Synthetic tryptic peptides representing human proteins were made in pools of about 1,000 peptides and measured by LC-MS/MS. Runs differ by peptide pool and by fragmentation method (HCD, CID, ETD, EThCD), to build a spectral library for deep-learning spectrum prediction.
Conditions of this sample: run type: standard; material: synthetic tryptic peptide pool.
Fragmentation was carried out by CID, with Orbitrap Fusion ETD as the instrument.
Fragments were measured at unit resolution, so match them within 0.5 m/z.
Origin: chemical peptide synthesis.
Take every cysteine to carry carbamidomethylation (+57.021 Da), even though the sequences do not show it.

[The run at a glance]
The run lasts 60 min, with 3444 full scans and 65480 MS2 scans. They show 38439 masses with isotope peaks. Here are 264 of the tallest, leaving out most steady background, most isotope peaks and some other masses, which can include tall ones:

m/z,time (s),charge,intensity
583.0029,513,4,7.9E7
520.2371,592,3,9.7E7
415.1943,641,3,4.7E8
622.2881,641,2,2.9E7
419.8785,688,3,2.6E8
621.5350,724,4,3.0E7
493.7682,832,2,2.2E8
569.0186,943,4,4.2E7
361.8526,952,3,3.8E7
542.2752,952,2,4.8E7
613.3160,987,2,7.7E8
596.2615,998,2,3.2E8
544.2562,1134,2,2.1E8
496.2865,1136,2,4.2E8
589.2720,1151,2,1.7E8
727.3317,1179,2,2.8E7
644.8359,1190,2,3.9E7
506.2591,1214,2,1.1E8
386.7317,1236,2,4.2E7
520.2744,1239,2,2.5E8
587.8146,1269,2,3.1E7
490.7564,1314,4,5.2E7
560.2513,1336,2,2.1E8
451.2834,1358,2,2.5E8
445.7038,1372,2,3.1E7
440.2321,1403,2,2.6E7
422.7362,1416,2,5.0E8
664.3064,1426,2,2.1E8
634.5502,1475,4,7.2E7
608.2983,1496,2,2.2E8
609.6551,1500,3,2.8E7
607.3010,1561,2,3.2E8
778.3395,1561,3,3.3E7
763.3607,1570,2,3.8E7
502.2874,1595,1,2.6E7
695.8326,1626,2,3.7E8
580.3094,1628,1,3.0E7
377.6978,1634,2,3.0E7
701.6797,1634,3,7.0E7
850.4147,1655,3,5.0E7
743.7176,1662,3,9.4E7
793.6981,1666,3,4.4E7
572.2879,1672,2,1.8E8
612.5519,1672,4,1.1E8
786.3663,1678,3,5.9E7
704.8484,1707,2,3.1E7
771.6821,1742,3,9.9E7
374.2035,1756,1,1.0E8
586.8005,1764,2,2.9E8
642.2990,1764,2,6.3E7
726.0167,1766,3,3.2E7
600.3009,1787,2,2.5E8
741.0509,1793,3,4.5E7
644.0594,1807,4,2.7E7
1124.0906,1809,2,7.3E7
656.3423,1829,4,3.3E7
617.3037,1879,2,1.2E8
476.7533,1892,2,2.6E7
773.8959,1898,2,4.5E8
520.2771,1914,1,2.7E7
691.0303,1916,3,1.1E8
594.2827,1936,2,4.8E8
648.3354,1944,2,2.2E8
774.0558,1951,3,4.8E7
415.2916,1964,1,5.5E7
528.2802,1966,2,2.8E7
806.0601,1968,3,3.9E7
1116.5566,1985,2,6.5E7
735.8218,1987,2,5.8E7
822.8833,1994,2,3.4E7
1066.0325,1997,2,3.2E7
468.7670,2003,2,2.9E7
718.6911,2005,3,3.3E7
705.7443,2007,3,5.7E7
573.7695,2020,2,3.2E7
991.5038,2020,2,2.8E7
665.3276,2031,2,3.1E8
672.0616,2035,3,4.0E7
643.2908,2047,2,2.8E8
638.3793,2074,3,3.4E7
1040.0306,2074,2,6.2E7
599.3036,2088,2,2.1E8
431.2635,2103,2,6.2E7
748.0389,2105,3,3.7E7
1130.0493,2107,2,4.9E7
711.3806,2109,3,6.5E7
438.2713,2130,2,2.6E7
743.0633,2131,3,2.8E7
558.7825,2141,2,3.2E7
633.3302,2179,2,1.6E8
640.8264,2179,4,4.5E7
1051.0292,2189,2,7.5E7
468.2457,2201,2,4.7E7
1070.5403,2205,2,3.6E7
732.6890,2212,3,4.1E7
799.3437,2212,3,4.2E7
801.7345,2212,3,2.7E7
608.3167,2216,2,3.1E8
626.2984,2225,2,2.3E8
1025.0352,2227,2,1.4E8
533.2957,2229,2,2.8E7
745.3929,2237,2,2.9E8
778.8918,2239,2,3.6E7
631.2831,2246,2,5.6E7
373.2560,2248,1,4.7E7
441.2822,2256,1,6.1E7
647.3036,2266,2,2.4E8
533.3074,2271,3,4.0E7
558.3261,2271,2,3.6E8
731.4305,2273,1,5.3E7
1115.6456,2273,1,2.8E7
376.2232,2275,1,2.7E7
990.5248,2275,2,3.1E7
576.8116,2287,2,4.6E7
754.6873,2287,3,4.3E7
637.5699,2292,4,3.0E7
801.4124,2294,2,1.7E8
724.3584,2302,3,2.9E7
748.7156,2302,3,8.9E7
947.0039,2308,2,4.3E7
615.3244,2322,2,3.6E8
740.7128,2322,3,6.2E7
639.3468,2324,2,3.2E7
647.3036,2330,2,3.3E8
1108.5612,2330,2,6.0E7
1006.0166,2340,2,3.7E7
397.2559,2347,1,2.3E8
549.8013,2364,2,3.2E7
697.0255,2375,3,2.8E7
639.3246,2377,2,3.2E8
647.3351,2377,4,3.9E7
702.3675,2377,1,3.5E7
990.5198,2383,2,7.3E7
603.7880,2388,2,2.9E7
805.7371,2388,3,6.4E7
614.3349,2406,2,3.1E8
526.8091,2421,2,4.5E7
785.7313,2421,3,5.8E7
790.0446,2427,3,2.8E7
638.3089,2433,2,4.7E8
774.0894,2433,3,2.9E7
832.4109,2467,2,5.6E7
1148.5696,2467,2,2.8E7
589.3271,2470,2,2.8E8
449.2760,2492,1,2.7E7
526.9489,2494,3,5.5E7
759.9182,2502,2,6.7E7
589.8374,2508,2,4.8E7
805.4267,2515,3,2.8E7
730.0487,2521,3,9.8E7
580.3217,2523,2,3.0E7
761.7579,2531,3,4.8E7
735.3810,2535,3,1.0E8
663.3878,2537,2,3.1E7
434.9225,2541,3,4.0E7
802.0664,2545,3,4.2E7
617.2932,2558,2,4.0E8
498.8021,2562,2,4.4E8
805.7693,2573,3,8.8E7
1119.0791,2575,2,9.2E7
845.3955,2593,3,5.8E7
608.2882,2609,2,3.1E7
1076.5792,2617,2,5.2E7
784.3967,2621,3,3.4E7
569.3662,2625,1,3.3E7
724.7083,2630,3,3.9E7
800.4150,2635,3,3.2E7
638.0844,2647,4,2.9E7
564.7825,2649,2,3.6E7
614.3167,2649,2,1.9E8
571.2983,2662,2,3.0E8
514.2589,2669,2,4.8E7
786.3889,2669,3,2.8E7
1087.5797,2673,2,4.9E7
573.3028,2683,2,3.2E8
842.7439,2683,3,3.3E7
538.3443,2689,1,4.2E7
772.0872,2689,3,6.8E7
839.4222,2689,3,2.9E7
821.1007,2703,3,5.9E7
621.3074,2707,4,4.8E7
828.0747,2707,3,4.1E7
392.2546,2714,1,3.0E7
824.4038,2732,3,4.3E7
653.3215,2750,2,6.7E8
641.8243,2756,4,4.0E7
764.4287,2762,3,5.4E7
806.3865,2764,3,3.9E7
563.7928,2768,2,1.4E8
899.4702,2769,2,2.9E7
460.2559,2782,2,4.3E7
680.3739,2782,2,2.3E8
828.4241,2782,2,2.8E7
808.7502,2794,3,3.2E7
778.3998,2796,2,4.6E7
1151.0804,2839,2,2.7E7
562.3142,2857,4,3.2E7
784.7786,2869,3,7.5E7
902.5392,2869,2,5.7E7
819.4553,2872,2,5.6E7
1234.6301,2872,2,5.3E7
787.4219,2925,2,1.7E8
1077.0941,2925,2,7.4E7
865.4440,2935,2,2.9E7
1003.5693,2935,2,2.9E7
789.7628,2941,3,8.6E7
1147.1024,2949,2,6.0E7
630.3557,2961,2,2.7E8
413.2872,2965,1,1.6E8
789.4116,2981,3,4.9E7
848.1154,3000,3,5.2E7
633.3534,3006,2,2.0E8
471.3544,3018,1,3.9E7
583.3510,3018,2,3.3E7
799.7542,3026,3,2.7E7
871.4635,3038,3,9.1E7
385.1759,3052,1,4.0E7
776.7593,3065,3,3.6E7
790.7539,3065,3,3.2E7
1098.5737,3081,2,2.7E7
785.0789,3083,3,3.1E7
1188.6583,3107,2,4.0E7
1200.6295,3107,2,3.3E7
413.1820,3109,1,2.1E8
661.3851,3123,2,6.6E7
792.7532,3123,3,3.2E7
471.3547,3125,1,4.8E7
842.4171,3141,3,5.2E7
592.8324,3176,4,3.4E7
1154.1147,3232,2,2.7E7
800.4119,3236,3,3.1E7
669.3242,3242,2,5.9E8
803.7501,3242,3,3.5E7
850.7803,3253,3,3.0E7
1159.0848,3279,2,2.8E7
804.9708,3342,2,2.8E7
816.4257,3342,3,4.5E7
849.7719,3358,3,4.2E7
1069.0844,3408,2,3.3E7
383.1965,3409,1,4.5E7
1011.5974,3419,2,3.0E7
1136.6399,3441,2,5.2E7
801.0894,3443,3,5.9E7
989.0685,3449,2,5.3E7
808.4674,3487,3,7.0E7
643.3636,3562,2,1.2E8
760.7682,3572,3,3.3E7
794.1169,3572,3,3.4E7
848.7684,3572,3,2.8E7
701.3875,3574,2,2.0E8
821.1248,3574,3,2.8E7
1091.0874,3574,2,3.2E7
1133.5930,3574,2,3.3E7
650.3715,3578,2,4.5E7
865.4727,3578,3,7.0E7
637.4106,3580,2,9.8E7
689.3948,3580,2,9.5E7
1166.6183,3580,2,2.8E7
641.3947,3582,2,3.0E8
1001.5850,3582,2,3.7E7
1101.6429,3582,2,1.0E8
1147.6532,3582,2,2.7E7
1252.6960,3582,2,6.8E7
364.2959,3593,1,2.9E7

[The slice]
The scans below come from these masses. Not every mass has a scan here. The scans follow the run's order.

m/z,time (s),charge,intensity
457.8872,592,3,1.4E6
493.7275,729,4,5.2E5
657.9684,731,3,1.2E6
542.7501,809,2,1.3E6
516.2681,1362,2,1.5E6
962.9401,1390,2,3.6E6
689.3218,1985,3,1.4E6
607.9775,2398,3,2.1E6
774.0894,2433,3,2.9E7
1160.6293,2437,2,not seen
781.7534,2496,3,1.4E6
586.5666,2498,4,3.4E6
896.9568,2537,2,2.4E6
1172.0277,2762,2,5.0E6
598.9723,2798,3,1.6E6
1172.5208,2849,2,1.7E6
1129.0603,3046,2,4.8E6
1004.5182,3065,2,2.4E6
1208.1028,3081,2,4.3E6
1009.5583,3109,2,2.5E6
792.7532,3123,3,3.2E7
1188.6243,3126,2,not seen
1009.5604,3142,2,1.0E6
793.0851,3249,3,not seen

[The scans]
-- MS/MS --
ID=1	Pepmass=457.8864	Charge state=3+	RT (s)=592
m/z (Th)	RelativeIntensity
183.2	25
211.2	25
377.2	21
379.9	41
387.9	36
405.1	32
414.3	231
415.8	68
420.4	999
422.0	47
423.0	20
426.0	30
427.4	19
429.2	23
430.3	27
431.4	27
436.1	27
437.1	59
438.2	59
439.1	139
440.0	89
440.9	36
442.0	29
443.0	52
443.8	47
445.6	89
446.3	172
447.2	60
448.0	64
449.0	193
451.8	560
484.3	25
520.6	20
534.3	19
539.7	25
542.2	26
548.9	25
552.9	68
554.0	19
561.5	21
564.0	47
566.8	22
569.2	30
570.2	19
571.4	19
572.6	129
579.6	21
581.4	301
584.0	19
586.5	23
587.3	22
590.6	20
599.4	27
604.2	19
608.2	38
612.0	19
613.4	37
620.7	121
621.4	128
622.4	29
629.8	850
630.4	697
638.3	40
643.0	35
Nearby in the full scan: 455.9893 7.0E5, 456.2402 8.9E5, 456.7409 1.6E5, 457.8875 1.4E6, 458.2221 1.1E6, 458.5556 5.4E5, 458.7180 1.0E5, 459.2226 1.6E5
First choice: IPGHHTCYTASK
Probability: 99%
Not ruled out: -
Matched peaks: y5 (569.2), y10(2+) (581.4), y11(2+) (629.8), y11(3+) (420.4), b2 (211.2), b5 (542.2), y11-18(2+) (620.7), a2 (183.2), parent-18(3+) (451.8)

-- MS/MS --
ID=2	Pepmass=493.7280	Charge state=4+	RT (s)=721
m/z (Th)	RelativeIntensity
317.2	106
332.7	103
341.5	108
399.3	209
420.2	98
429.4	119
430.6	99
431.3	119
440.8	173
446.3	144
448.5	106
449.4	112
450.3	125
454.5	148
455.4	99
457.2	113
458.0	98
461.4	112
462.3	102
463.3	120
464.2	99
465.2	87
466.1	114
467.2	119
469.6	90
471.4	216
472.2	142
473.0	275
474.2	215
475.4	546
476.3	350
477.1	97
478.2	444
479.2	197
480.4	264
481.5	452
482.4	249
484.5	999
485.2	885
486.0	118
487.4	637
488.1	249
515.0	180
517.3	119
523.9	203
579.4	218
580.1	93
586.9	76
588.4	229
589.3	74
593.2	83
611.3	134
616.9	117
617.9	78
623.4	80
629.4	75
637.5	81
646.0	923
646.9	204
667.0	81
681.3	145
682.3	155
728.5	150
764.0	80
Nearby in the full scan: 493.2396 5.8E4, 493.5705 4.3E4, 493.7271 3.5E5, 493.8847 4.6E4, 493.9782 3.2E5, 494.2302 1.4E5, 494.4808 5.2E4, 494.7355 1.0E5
First choice: QHEESADEQKGSEAEGLK
Probability: 99%
Not ruled out: -
Matched peaks: y13(2+) (681.3), b14(2+) (764.0), b4 or y10(2+) (523.9), y6 or y12(2+) (646.0)

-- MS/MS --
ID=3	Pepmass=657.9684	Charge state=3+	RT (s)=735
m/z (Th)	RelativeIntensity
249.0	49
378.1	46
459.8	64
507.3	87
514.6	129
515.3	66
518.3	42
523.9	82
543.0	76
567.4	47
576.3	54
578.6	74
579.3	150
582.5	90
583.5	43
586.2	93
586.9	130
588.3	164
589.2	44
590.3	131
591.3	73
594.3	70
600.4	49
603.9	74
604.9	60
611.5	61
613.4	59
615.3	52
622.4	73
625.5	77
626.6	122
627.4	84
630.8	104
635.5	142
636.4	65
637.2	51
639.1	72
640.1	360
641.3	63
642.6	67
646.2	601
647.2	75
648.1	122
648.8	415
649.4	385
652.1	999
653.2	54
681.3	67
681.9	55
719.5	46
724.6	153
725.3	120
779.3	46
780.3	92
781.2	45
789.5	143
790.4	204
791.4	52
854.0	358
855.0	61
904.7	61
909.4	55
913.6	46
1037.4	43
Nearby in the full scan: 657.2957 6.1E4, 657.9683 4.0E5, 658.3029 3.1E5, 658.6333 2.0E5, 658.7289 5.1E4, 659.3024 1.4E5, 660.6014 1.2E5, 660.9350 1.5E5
First choice: QHEESADEQKGSEAEGLK
Probability: 99%
Not ruled out: -
Matched peaks: y6 (646.2), y8 (790.4), y9(2+) (459.8), y11(2+) (588.3), y13(2+) (681.3), y14(2+) (724.6), y15(2+) (789.5), y16(2+) (854.0), y11-18(2+) (579.3), b2-17 (249.0), b3-17 (378.1), y10(2+) or b4 (523.9), y15-18(2+) or b7-17 (780.3), parent-18(3+) (652.1), y6 13C (647.2), y8 13C (791.4)

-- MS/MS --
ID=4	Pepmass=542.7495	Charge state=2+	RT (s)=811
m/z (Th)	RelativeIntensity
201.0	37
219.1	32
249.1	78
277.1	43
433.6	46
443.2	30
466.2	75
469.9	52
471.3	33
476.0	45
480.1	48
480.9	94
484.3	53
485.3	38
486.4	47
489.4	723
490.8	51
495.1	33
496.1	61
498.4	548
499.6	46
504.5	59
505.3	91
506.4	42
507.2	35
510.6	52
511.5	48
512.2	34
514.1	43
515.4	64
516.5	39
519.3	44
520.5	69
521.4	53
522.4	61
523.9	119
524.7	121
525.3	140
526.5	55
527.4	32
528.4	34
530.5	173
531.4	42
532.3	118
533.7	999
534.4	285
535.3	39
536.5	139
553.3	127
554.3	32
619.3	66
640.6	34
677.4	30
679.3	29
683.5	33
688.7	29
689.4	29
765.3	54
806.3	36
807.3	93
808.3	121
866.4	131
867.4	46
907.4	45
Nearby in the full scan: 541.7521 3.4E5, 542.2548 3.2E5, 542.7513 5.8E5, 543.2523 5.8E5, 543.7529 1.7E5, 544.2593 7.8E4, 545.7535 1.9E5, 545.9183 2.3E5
First choice: HLSQSPDTEA
Probability: 99%
Not ruled out: -
Matched peaks: y2 (219.1), y5 (532.3), y6 (619.3), b4 (466.2), b5 (553.3), b7 (765.3), b8 (866.4), b9(2+) (498.4), y5-18 (514.1), b9-18(2+) (489.4), a5 (525.3), parent-18(2+) (533.7), b5 13C (554.3), b8 13C (867.4)

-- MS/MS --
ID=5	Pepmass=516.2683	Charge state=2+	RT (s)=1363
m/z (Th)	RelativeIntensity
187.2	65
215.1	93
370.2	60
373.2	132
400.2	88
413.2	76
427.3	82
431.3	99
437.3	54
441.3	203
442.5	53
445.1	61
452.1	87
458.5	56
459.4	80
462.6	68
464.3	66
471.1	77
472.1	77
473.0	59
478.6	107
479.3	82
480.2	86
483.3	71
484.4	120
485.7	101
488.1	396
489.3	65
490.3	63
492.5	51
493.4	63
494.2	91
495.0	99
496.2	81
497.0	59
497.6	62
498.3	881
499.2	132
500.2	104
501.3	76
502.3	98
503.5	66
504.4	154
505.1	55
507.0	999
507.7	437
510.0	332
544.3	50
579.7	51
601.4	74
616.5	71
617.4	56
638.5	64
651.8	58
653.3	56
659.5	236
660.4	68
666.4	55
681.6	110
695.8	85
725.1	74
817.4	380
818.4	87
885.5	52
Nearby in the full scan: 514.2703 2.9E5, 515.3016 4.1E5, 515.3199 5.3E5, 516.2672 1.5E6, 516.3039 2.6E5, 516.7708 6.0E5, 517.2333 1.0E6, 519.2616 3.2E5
First choice: LTSELDPEK
Probability: 99%
Not ruled out: -
Matched peaks: y3 (373.2), y4 (488.1), y5 (601.4), y7 (817.4), b2 (215.1), b4 (431.3), b5 (544.3), b6 (659.5), b8 (885.5), b4-18 (413.2), a2 (187.2), parent-18(2+) (507.0), y4 13C (489.3), b6 13C (660.4), y7 13C (818.4)

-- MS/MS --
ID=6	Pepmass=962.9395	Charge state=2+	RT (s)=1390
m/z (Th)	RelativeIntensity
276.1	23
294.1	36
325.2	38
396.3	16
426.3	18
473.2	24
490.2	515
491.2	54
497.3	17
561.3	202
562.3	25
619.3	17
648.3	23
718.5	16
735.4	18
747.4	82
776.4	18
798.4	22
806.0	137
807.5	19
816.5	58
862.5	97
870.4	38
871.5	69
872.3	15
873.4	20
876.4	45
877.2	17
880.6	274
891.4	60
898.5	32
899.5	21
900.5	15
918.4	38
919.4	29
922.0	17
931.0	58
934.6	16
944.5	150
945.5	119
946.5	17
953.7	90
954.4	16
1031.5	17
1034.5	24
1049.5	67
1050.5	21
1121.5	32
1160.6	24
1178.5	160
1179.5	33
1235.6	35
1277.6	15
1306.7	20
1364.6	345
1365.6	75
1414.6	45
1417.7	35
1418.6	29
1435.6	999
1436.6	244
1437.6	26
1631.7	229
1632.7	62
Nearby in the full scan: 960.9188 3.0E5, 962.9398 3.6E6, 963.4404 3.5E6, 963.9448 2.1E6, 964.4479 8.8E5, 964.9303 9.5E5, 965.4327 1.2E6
First choice: SNLPVHQDASEGEAPVQM(+15.99)
Probability: 99%
Not ruled out: -
Matched peaks: y2 (294.1), y4 (490.2), y5 (561.3), y7 (747.4), y8 (876.4), y10 (1034.5), y13 (1414.6), y15(2+) (806.0), y16(2+) (862.5), b6 (648.3), b7 (776.4), b8 (891.4), b10 (1049.5), b11 (1178.5), b12 (1235.6), b13 (1364.6), b14 (1435.6), b16 (1631.7), b16(2+) (816.5), b17(2+) (880.6), y2-18 (276.1), y4-17 (473.2), b8-18 (873.4), b9-18 (944.5), b10-18 (1031.5), b11-18 (1160.6), b14-18 (1417.7), parent-18(2+) (953.7), y4 13C (491.2), y5 13C (562.3), y8 13C (877.2), b10 13C (1050.5), b11 13C (1179.5), b13 13C (1365.6), b14 13C (1436.6), b16 13C (1632.7)

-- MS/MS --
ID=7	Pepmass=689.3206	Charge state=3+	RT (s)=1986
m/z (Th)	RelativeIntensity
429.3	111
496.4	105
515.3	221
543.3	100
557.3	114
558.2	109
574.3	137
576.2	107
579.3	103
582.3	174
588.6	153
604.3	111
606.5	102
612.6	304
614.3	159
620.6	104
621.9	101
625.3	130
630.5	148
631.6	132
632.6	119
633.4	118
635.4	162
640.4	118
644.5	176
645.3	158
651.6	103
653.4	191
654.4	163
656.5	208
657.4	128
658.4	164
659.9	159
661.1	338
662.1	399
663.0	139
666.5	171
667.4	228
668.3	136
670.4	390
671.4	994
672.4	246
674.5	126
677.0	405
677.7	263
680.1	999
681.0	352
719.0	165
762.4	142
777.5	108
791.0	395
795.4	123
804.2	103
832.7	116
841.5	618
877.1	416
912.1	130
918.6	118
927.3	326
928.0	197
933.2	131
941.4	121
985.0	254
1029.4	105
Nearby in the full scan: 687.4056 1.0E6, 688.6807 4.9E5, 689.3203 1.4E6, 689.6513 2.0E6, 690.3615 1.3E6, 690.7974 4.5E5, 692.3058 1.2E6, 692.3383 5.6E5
First choice: PDTATGSIFFPHCNSASTR
Probability: 99%
Not ruled out: -
Matched peaks: y6 (635.4), y7 (795.4), y9 (1029.4), y11(2+) (662.1), y12(2+) (719.0), y13(2+) (762.4), y14(2+) (791.0), y15(2+) (841.5), y16(2+) (877.1), y17(2+) (927.3), y18(2+) (985.0), b6 (543.3), y9(2+) or a6 (515.3)

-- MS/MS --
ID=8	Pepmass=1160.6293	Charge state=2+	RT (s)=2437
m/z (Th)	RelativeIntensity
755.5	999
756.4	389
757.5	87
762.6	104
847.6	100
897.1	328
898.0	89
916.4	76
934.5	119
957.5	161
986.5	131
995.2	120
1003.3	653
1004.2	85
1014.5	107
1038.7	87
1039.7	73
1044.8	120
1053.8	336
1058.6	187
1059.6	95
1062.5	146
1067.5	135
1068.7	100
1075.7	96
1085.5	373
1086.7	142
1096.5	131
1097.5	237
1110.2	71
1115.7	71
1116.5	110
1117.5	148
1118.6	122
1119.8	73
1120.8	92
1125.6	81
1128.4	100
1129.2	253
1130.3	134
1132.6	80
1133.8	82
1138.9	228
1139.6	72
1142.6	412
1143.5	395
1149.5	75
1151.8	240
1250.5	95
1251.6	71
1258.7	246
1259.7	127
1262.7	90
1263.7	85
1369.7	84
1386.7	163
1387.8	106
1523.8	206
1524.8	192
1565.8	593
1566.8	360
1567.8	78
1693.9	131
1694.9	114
First choice: TITPDVGLHQSLTSDPTVAVLR
Probability: 99%
Not ruled out: -
Matched peaks: y7 (755.5), y9 (957.5), y10 (1058.6), y12 (1258.7), y13 (1386.7), y14 (1523.8), y14(2+) (762.6), y16 (1693.9), y16(2+) (847.6), y17(2+) (897.1), y19(2+) (1003.3), y20(2+) (1053.8), y21(2+) (1110.2), b9 (934.5), b10 (1062.5), b11 (1149.5), b12 (1262.7), b15 (1565.8), y13-17 (1369.7), b9-18 (916.4), b11-17 (1132.6), parent-18(2+) (1151.8), y7 13C (756.4), y10 13C (1059.6), y12 13C (1259.7), b12 13C (1263.7), y13 13C (1387.8), y14 13C (1524.8), b15 13C (1566.8), y16 13C (1694.9)

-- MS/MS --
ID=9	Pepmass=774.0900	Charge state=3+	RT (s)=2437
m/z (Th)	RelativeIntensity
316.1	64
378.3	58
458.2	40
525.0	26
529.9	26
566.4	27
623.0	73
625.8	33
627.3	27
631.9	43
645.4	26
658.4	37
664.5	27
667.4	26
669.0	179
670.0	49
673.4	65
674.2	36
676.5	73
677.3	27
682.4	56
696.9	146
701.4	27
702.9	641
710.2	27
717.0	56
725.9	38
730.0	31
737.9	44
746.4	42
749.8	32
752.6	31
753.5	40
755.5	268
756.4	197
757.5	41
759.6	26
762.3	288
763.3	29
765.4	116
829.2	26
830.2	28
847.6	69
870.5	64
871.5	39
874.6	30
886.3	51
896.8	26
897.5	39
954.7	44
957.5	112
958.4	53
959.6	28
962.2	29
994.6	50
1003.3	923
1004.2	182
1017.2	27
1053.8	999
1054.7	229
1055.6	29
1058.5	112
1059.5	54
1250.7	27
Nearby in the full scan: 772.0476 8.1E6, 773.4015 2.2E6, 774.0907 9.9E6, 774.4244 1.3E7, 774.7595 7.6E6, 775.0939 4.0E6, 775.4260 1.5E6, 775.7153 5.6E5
The same neutral mass as scan 8, at another charge and at about the same time. Recurring here: scan 8's y7, y9, y10, y14(2+), y16(2+), y19(2+) and y20(2+).
First choice: TITPDVGLHQSLTSDPTVAVLR
Probability: 99%
Not ruled out: -
Matched peaks: y4 (458.2), y6 (658.4), y7 (755.5), y8 (870.5), y9 (957.5), y10 (1058.5), y14(2+) (762.3), y16(2+) (847.6), y19(2+) (1003.3), y19(3+) (669.0), y20(2+) (1053.8), y20(3+) (702.9), b3 (316.1), b6 (627.3), b12(2+) (631.9), b13(2+) (682.4), b14(2+) (725.9), y20-18(3+) or y20-17(3+) (696.9), y8 13C (871.5), y10 13C (1059.5)

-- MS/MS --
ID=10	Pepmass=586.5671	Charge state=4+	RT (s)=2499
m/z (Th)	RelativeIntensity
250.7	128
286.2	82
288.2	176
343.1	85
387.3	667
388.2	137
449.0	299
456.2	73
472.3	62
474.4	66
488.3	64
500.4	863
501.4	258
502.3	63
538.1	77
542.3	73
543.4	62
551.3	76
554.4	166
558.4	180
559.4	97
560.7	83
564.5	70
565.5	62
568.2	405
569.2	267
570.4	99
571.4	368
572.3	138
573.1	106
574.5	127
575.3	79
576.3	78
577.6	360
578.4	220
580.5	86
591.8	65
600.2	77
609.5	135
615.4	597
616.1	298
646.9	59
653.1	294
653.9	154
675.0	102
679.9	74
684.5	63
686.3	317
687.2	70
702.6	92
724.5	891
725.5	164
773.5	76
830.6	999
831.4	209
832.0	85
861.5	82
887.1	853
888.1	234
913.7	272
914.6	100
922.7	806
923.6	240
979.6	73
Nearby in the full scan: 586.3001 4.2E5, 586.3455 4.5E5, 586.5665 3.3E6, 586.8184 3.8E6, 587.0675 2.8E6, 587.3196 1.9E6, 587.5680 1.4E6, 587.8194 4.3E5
First choice: AIVHTLQACHGCVPDLALVLR
Probability: 99%
Not ruled out: -
Matched peaks: y2 (288.2), y3 (387.3), y4 (500.4), y4(2+) (250.7), y5 (571.4), y5(2+) (286.2), y6 (684.5), y8(2+) (449.0), b12(2+) (675.0), b13(2+) (724.5), b15(2+) (830.6), b16(2+) (887.1), b17(2+) (922.7), b17(3+) (615.4), b18(3+) (653.1), b19(3+) (686.3), b17-18(2+) (913.7), y5-17 or b15(3+) (554.4), y3 13C (388.2), y4 13C (501.4), y5 13C (572.3)

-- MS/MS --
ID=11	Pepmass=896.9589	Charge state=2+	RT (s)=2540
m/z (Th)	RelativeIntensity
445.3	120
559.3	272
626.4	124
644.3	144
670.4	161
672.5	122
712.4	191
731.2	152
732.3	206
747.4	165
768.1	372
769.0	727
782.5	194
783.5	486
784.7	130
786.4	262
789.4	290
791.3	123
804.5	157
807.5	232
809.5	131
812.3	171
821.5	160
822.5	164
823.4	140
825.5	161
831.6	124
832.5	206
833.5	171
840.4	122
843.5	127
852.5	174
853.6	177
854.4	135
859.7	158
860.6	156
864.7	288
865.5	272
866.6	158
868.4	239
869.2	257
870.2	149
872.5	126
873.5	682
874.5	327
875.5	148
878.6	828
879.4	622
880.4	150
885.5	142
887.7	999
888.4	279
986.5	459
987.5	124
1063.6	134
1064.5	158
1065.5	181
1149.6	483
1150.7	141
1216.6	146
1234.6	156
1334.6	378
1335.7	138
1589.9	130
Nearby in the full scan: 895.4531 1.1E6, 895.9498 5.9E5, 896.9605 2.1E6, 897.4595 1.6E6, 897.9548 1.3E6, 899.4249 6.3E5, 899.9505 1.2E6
First choice: EETVGQYLSNINLQGK
Probability: 99%
Not ruled out: -
Matched peaks: y4 (445.3), y5 (559.3), y6 (672.5), y7 (786.4), y8 (873.5), y9 (986.5), y10 (1149.6), y12 (1334.6), y14(2+) (768.1), y15(2+) (832.5), b6 (644.3), b11 (1234.6), b14 (1589.9), b6-18 (626.4), b7-18 (789.4), b11-18 (1216.6), parent-18(2+) (887.7), y8 13C (874.5), y9 13C (987.5), y10 13C (1150.7), y12 13C (1335.7)

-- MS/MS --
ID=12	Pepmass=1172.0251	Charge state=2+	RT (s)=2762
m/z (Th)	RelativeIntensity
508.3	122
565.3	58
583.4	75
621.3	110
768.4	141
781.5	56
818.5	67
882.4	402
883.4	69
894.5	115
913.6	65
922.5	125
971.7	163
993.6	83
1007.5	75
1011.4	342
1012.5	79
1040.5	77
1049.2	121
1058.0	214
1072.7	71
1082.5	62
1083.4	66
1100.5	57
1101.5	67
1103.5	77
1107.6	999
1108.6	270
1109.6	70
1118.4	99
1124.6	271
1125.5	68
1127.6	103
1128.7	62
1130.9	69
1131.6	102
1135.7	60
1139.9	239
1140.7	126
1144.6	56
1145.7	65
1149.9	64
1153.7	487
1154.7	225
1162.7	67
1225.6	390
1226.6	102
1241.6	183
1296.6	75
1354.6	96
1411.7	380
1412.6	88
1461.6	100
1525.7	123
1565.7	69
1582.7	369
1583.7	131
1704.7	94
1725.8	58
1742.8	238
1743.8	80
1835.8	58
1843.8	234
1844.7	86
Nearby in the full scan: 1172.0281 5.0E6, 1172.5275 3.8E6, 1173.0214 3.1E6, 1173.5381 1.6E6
First choice: EVGDVTCGNGETLENFLM(+15.99)VDK
Probability: 99%
Not ruled out: -
Matched peaks: y4 (508.3), y5 (621.3), y6 (768.4), y7 (882.4), y8 (1011.4), y9 (1124.6), y10 (1225.6), y11 (1354.6), y12 (1411.7), y13 (1525.7), y14 (1582.7), y15 (1742.8), y16 (1843.8), y16(2+) (922.5), y19(2+) (1058.0), y20(2+) (1107.6), b8 (818.5), b11 (1118.4), b14 (1461.6), b17 (1835.8), y14-17 (1565.7), y15-17 (1725.8), y16-18(2+) (913.6), y19-18(2+) (1049.2), b11-18 (1100.5), b11-17 (1101.5), b16-18 (1704.7), y7 13C (883.4), y8 13C (1012.5), y9 13C (1125.5), y10 13C (1226.6), y12 13C (1412.6), y14 13C (1583.7), y15 13C (1743.8), y16 13C (1844.7)

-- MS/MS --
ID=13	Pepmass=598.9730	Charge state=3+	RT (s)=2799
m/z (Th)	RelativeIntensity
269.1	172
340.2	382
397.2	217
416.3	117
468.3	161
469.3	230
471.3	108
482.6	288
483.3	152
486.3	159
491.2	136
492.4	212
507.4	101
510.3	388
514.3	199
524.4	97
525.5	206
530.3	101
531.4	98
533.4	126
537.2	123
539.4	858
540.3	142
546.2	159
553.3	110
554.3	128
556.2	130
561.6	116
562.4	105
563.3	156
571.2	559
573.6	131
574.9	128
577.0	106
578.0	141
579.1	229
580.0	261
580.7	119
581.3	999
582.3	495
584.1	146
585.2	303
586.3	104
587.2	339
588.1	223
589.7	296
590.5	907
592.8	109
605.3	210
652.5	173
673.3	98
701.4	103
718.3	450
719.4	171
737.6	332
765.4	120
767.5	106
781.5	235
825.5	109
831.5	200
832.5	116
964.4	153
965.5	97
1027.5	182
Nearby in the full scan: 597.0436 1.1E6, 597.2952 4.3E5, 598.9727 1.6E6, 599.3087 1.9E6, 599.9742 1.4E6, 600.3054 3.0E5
First choice: DGHSYIYQLLNSGLSK
Probability: 90%
Not ruled out: -
Matched peaks: y5 (491.2), y6 (605.3), y7 (718.3), y8 (831.5), y8(2+) (416.3), b4 (397.2), b6 (673.3), b8 (964.4), b9(2+) (539.4), b14(2+) (781.5), y7-17 (701.4), y7 13C (719.4), y8 13C (832.5), b8 13C (965.5)

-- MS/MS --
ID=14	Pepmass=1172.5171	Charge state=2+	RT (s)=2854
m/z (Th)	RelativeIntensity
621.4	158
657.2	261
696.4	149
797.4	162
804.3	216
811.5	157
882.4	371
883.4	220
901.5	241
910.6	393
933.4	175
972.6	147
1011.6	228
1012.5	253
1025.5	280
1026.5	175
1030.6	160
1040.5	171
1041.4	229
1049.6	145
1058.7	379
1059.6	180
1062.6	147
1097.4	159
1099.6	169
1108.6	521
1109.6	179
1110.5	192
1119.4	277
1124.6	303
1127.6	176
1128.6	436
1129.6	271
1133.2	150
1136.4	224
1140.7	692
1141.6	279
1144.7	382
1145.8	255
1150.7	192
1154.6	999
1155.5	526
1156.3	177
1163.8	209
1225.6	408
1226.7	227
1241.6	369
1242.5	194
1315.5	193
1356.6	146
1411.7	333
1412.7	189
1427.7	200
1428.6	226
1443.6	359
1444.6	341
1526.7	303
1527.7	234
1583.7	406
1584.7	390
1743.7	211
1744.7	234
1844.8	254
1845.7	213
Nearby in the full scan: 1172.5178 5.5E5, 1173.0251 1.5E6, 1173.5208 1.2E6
Against scan 12, this peptide measures about 0.98 Da heavier. Recurring here: scan 12's y5, y7, y8, y9, y10 and y12.
First choice: EVGDVTCGN(+0.98)GETLENFLM(+15.99)VDK
Probability: 98%
Not ruled out: -
Matched peaks: y5 (621.4), y7 (882.4), y8 (1011.6), y9 (1124.6), y10 (1225.6), y12 (1411.7), y13 (1526.7), y14 (1583.7), y15 (1743.7), y16 (1844.8), y17(2+) (972.6), y19(2+) (1058.7), b9 (933.4), b11 (1119.4), y19-18(2+) (1049.6), b13-18 (1315.5), parent-18(2+) (1163.8), y7 13C (883.4), y10 13C (1226.7), y12 13C (1412.7), y13 13C (1527.7), y14 13C (1584.7), y15 13C (1744.7), y16 13C (1845.7)

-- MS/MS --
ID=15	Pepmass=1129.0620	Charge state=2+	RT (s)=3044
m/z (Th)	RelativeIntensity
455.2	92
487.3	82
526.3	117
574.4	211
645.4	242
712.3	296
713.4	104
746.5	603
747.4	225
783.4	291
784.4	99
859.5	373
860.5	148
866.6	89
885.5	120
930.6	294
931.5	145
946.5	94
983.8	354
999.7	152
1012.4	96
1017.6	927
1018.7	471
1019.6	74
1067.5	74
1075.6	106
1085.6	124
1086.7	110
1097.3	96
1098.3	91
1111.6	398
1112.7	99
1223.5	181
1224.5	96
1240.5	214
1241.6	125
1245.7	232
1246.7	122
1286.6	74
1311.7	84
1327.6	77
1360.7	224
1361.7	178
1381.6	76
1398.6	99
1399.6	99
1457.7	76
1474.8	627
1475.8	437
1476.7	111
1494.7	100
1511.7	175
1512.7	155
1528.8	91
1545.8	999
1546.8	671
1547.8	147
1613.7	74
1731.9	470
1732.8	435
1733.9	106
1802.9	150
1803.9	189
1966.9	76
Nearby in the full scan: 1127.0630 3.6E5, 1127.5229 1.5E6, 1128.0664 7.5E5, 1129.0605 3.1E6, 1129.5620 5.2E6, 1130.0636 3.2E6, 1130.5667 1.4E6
First choice: YQYAWANDDISALTASNLLK
Probability: 99%
Not ruled out: -
Matched peaks: y4 (487.3), y5 (574.4), y6 (645.4), y7 (746.5), y8 (859.5), y9 (930.6), y10 (1017.6), y12 (1245.7), y13 (1360.7), y14 (1474.8), y15 (1545.8), y16 (1731.9), y16(2+) (866.6), y17 (1802.9), y18(2+) (983.8), b3 (455.2), b4 (526.3), b5 (712.3), b6 (783.4), b8 (1012.4), b10 (1240.5), b11 (1327.6), b12 (1398.6), b13 (1511.7), y14-17 (1457.7), y15-17 (1528.8), b10-17 (1223.5), b12-17 (1381.6), b13-17 (1494.7), b5 13C (713.4), y7 13C (747.4), b6 13C (784.4), y8 13C (860.5), y9 13C (931.5), y10 13C (1018.7), b10-17 13C (1224.5), b10 13C (1241.6), y12 13C (1246.7), y13 13C (1361.7), b12 13C (1399.6), y14 13C (1475.8), b13 13C (1512.7), y15 13C (1546.8), y16 13C (1732.8), y17 13C (1803.9)

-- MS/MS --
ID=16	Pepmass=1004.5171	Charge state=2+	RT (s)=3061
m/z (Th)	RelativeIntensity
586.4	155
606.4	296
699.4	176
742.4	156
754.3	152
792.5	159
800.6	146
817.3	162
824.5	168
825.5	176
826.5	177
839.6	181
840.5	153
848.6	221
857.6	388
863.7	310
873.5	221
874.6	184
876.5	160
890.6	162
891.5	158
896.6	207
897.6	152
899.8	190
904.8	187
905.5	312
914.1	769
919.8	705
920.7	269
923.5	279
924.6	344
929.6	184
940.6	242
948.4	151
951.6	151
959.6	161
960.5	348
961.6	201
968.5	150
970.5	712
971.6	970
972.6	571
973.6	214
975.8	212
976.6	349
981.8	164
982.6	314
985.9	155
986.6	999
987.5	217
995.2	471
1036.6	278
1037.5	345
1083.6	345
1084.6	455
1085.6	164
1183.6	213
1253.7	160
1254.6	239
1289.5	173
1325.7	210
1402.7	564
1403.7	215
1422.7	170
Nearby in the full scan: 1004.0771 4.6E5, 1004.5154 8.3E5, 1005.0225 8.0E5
First choice: ITKNEPASADDFLPTLIY
Probability: 98%
Not ruled out: -
Matched peaks: y5 (606.4), y11 (1254.6), y12 (1325.7), y13 (1422.7), b5 (586.4), b7 (754.3), b12 (1289.5), b13 (1402.7), b16(2+) (857.6), b17(2+) (914.1), b8-17 (824.5), parent-18(2+) (995.2), b13 13C (1403.7)

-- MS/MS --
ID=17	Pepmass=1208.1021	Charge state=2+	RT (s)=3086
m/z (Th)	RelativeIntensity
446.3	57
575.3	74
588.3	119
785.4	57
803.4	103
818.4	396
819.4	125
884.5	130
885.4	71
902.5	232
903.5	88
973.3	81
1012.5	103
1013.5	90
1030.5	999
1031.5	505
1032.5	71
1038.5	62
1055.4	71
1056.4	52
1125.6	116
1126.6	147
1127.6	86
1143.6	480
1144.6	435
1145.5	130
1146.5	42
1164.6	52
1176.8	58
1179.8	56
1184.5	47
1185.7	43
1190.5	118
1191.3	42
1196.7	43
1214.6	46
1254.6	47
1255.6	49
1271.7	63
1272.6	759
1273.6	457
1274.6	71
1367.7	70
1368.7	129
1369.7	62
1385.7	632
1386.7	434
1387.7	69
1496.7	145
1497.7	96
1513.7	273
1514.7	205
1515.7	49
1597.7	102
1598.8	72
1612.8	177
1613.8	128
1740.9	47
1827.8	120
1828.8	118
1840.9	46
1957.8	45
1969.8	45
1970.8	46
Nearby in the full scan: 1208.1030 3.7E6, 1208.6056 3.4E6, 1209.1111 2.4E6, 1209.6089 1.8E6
First choice: PFTLESQVQIAGNPDGWEWIK
Probability: 99%
Not ruled out: -
Matched peaks: y3 (446.3), y4 (575.3), y6 (818.4), y9 (1144.6), y11 (1272.6), y12 (1385.7), y13 (1513.7), y14 (1612.8), y15 (1740.9), y16 (1827.8), b5 (588.3), b7 (803.4), b8 (902.5), b10 (1143.6), b11 (1214.6), b12 (1271.7), b15 (1597.7), b17 (1840.9), b18 (1969.8), y10-17 (1184.5), y11-17 (1255.6), y13-17 (1496.7), b7-18 (785.4), b8-18 (884.5), b10-18 (1125.6), b11-18 (1196.7), b9-18 or y8-18 (1012.5), y8 or b9 (1030.5), b10-17 or y9-18 (1126.6), b13-17 or y12-17 (1368.7), y6 13C (819.4), b8 13C (903.5), y9 13C (1145.5), y10-17 13C (1185.7), y11 13C (1273.6), y12 13C (1386.7), y13-17 13C (1497.7), y13 13C (1514.7), b15 13C (1598.8), y14 13C (1613.8), y16 13C (1828.8), b18 13C (1970.8)

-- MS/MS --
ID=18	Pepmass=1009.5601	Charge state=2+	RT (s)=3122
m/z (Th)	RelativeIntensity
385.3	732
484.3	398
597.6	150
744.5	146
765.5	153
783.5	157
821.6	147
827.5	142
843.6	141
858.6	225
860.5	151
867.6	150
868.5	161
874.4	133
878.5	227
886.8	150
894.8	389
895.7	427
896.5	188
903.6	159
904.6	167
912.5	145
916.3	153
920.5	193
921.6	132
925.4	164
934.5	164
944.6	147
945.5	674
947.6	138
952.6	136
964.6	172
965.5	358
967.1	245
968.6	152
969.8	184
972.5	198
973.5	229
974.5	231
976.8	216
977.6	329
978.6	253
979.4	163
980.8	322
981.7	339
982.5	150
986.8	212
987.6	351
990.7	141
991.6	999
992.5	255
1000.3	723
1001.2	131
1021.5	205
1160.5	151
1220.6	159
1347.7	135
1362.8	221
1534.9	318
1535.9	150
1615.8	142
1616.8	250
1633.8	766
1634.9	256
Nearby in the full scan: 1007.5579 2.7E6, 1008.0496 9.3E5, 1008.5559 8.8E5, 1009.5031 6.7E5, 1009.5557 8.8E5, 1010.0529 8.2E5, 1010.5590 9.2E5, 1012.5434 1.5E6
First choice: IVAAETAGNGLYNFIVPLR
Probability: 99%
Not ruled out: -
Matched peaks: y3 (385.3), y5 (597.6), y6 (744.5), y7 (858.6), y8 (1021.5), y12 (1362.8), y14 (1534.9), y17(2+) (903.6), b9 (827.5), b12 (1160.5), b16 (1633.8), b16-18 (1615.8), b16-17 (1616.8), y4 or b5 (484.3), parent-18(2+) (1000.3), y14 13C (1535.9), b16 13C (1634.9)

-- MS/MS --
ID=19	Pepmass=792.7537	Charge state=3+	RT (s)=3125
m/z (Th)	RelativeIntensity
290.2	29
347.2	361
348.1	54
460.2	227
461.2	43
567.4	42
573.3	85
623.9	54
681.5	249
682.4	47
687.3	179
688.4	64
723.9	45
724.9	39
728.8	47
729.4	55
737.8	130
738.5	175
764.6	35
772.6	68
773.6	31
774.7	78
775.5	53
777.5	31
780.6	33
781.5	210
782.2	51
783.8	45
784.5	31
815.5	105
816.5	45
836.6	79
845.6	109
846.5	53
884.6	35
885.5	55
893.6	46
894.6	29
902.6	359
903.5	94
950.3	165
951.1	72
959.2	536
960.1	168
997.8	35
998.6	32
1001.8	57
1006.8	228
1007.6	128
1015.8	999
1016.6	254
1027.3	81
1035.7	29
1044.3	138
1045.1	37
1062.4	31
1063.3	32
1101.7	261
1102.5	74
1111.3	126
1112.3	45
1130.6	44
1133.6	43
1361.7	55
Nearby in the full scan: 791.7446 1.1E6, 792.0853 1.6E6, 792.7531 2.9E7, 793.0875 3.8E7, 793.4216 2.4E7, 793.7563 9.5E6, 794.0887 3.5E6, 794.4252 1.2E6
First choice: SLLDHPVLEELDLSQNLIGDR
Probability: 99%
Not ruled out: -
Matched peaks: y2 (290.2), y3 (347.2), y4 (460.2), y5 (573.3), y6 (687.3), y7 (815.5), y10 (1130.6), b10 (1133.6), b10(2+) (567.4), b11(2+) (623.9), b12 (1361.7), b12(2+) (681.5), b13(2+) (737.8), b14(2+) (781.5), b15(2+) (845.6), b17(2+) (959.2), b18(2+) (1015.8), b19(2+) (1044.3), b20(2+) (1101.7), y8-18 (884.6), y8-17 (885.5), b17-18(2+) (950.3), b18-18(2+) (1006.8), b16(2+) or y8 (902.6), y4 13C (461.2), y6 13C (688.4), y7 13C (816.5)

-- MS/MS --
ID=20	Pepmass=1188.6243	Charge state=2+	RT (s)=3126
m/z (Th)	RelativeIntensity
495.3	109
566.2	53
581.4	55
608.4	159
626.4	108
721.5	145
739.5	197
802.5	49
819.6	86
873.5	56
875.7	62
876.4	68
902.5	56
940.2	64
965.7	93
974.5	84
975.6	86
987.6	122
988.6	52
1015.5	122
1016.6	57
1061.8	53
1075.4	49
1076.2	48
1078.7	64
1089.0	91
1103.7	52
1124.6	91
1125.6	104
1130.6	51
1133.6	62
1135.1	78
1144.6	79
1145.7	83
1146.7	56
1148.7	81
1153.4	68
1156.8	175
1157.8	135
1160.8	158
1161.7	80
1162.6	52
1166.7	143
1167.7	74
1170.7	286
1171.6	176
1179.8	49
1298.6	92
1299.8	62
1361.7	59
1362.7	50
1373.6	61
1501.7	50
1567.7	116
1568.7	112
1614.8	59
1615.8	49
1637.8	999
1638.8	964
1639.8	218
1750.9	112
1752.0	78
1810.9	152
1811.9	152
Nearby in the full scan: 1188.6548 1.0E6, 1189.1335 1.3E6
The same neutral mass as scan 19, in a different charge state and at about the same time. Shared peaks include that scan's b10, b12 and y10.
First choice: SLLDHPVLEELDLSQNLIGDR
Probability: 90%
Not ruled out: -
Matched peaks: y8 (902.5), y9 (1015.5), y10 (1130.6), y13 (1501.7), y14 (1614.8), y16 (1810.9), y17(2+) (974.5), y19(2+) (1089.0), b5 (566.2), b8 (875.7), b10 (1133.6), b12 (1361.7), y17-18(2+) (965.7), parent-18(2+) (1179.8), y9 13C (1016.6), b12 13C (1362.7), y14 13C (1615.8), y16 13C (1811.9)

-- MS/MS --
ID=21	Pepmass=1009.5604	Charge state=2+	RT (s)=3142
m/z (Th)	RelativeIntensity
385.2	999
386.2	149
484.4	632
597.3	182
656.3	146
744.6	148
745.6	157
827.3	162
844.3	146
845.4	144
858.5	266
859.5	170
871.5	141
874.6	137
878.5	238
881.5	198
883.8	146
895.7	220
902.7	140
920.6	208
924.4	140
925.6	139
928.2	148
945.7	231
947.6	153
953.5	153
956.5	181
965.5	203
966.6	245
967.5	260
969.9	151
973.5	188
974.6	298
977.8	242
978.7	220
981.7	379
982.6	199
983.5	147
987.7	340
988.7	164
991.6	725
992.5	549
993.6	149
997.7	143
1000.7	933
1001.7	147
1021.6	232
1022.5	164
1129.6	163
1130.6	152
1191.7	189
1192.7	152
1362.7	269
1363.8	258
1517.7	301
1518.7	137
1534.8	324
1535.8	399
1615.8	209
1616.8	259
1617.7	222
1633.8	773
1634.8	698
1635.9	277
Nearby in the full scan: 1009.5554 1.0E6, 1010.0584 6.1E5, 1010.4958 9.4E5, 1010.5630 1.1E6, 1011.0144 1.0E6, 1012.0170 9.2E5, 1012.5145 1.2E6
Same precursor as scan 18 and at about the same time. Recurring here: scan 18's b16, y3, y5, y6, y7, y8, y12 and y14.
First choice: IVAAETAGNGLYNFIVPLR
Probability: 99%
Not ruled out: -
Matched peaks: y3 (385.2), y4 (484.4), y5 (597.3), y6 (744.6), y7 (858.5), y8 (1021.6), y10 (1191.7), y12 (1362.7), y14 (1534.8), b7 (656.3), b9 (827.3), b11 (997.7), b16 (1633.8), b16-18 (1615.8), b16-17 (1616.8), parent-18(2+) (1000.7), y3 13C (386.2), y7 13C (859.5), y8 13C (1022.5), y10 13C (1192.7), y12 13C (1363.8), b16-17 13C (1617.7), b16 13C (1634.8)

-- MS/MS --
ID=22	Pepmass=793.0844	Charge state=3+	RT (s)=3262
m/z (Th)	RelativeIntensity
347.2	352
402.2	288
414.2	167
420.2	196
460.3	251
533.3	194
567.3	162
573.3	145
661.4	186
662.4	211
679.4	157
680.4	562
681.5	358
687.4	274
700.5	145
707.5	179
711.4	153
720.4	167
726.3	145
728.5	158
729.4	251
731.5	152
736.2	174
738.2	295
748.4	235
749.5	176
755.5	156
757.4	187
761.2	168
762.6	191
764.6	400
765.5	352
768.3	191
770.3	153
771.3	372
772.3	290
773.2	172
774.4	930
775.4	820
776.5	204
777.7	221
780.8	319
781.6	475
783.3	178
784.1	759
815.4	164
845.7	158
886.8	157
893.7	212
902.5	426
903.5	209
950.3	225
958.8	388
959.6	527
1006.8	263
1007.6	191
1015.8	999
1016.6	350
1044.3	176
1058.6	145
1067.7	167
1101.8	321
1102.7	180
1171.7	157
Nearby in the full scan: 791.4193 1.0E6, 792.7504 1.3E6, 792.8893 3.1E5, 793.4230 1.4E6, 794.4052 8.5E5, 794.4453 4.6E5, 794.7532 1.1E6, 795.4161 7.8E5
First choice: SLLDHPVLEELDLSQNLIGDR as its M+1 isotope
Probability: 85%
Not ruled out: -
Matched peaks: y3 (347.2), y4 (460.3), y5 (573.3), y6 (687.4), y7 (815.4), y8 (902.5), b7 (762.6), b10(2+) (567.3), b13(2+) (738.2), b14(2+) (781.6), b15(2+) (845.7), b17(2+) (958.8), b18(2+) (1015.8), b19(2+) (1044.3), b20(2+) (1101.8), b16-18(2+) (893.7), b18-18(2+) (1006.8), y8 13C (903.5)

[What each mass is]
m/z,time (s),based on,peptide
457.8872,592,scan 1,IPGHHTCYTASK
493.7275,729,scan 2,QHEESADEQKGSEAEGLK
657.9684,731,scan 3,QHEESADEQKGSEAEGLK
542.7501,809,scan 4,HLSQSPDTEA
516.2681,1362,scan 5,LTSELDPEK
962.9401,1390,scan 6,SNLPVHQDASEGEAPVQM(+15.99)
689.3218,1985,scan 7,PDTATGSIFFPHCNSASTR
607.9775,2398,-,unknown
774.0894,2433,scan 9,TITPDVGLHQSLTSDPTVAVLR
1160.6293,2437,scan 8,TITPDVGLHQSLTSDPTVAVLR
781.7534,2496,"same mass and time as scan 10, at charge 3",AIVHTLQACHGCVPDLALVLR
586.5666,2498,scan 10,AIVHTLQACHGCVPDLALVLR
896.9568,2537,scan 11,EETVGQYLSNINLQGK
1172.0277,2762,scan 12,EVGDVTCGNGETLENFLM(+15.99)VDK
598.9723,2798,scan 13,DGHSYIYQLLNSGLSK
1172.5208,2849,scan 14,EVGDVTCGN(+0.98)GETLENFLM(+15.99)VDK
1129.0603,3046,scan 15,YQYAWANDDISALTASNLLK
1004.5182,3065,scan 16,ITKNEPASADDFLPTLIY
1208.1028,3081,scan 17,PFTLESQVQIAGNPDGWEWIK
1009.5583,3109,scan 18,IVAAETAGNGLYNFIVPLR
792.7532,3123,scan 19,SLLDHPVLEELDLSQNLIGDR
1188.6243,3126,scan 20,SLLDHPVLEELDLSQNLIGDR
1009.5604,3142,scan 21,IVAAETAGNGLYNFIVPLR
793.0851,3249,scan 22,SLLDHPVLEELDLSQNLIGDR as its M+1 isotope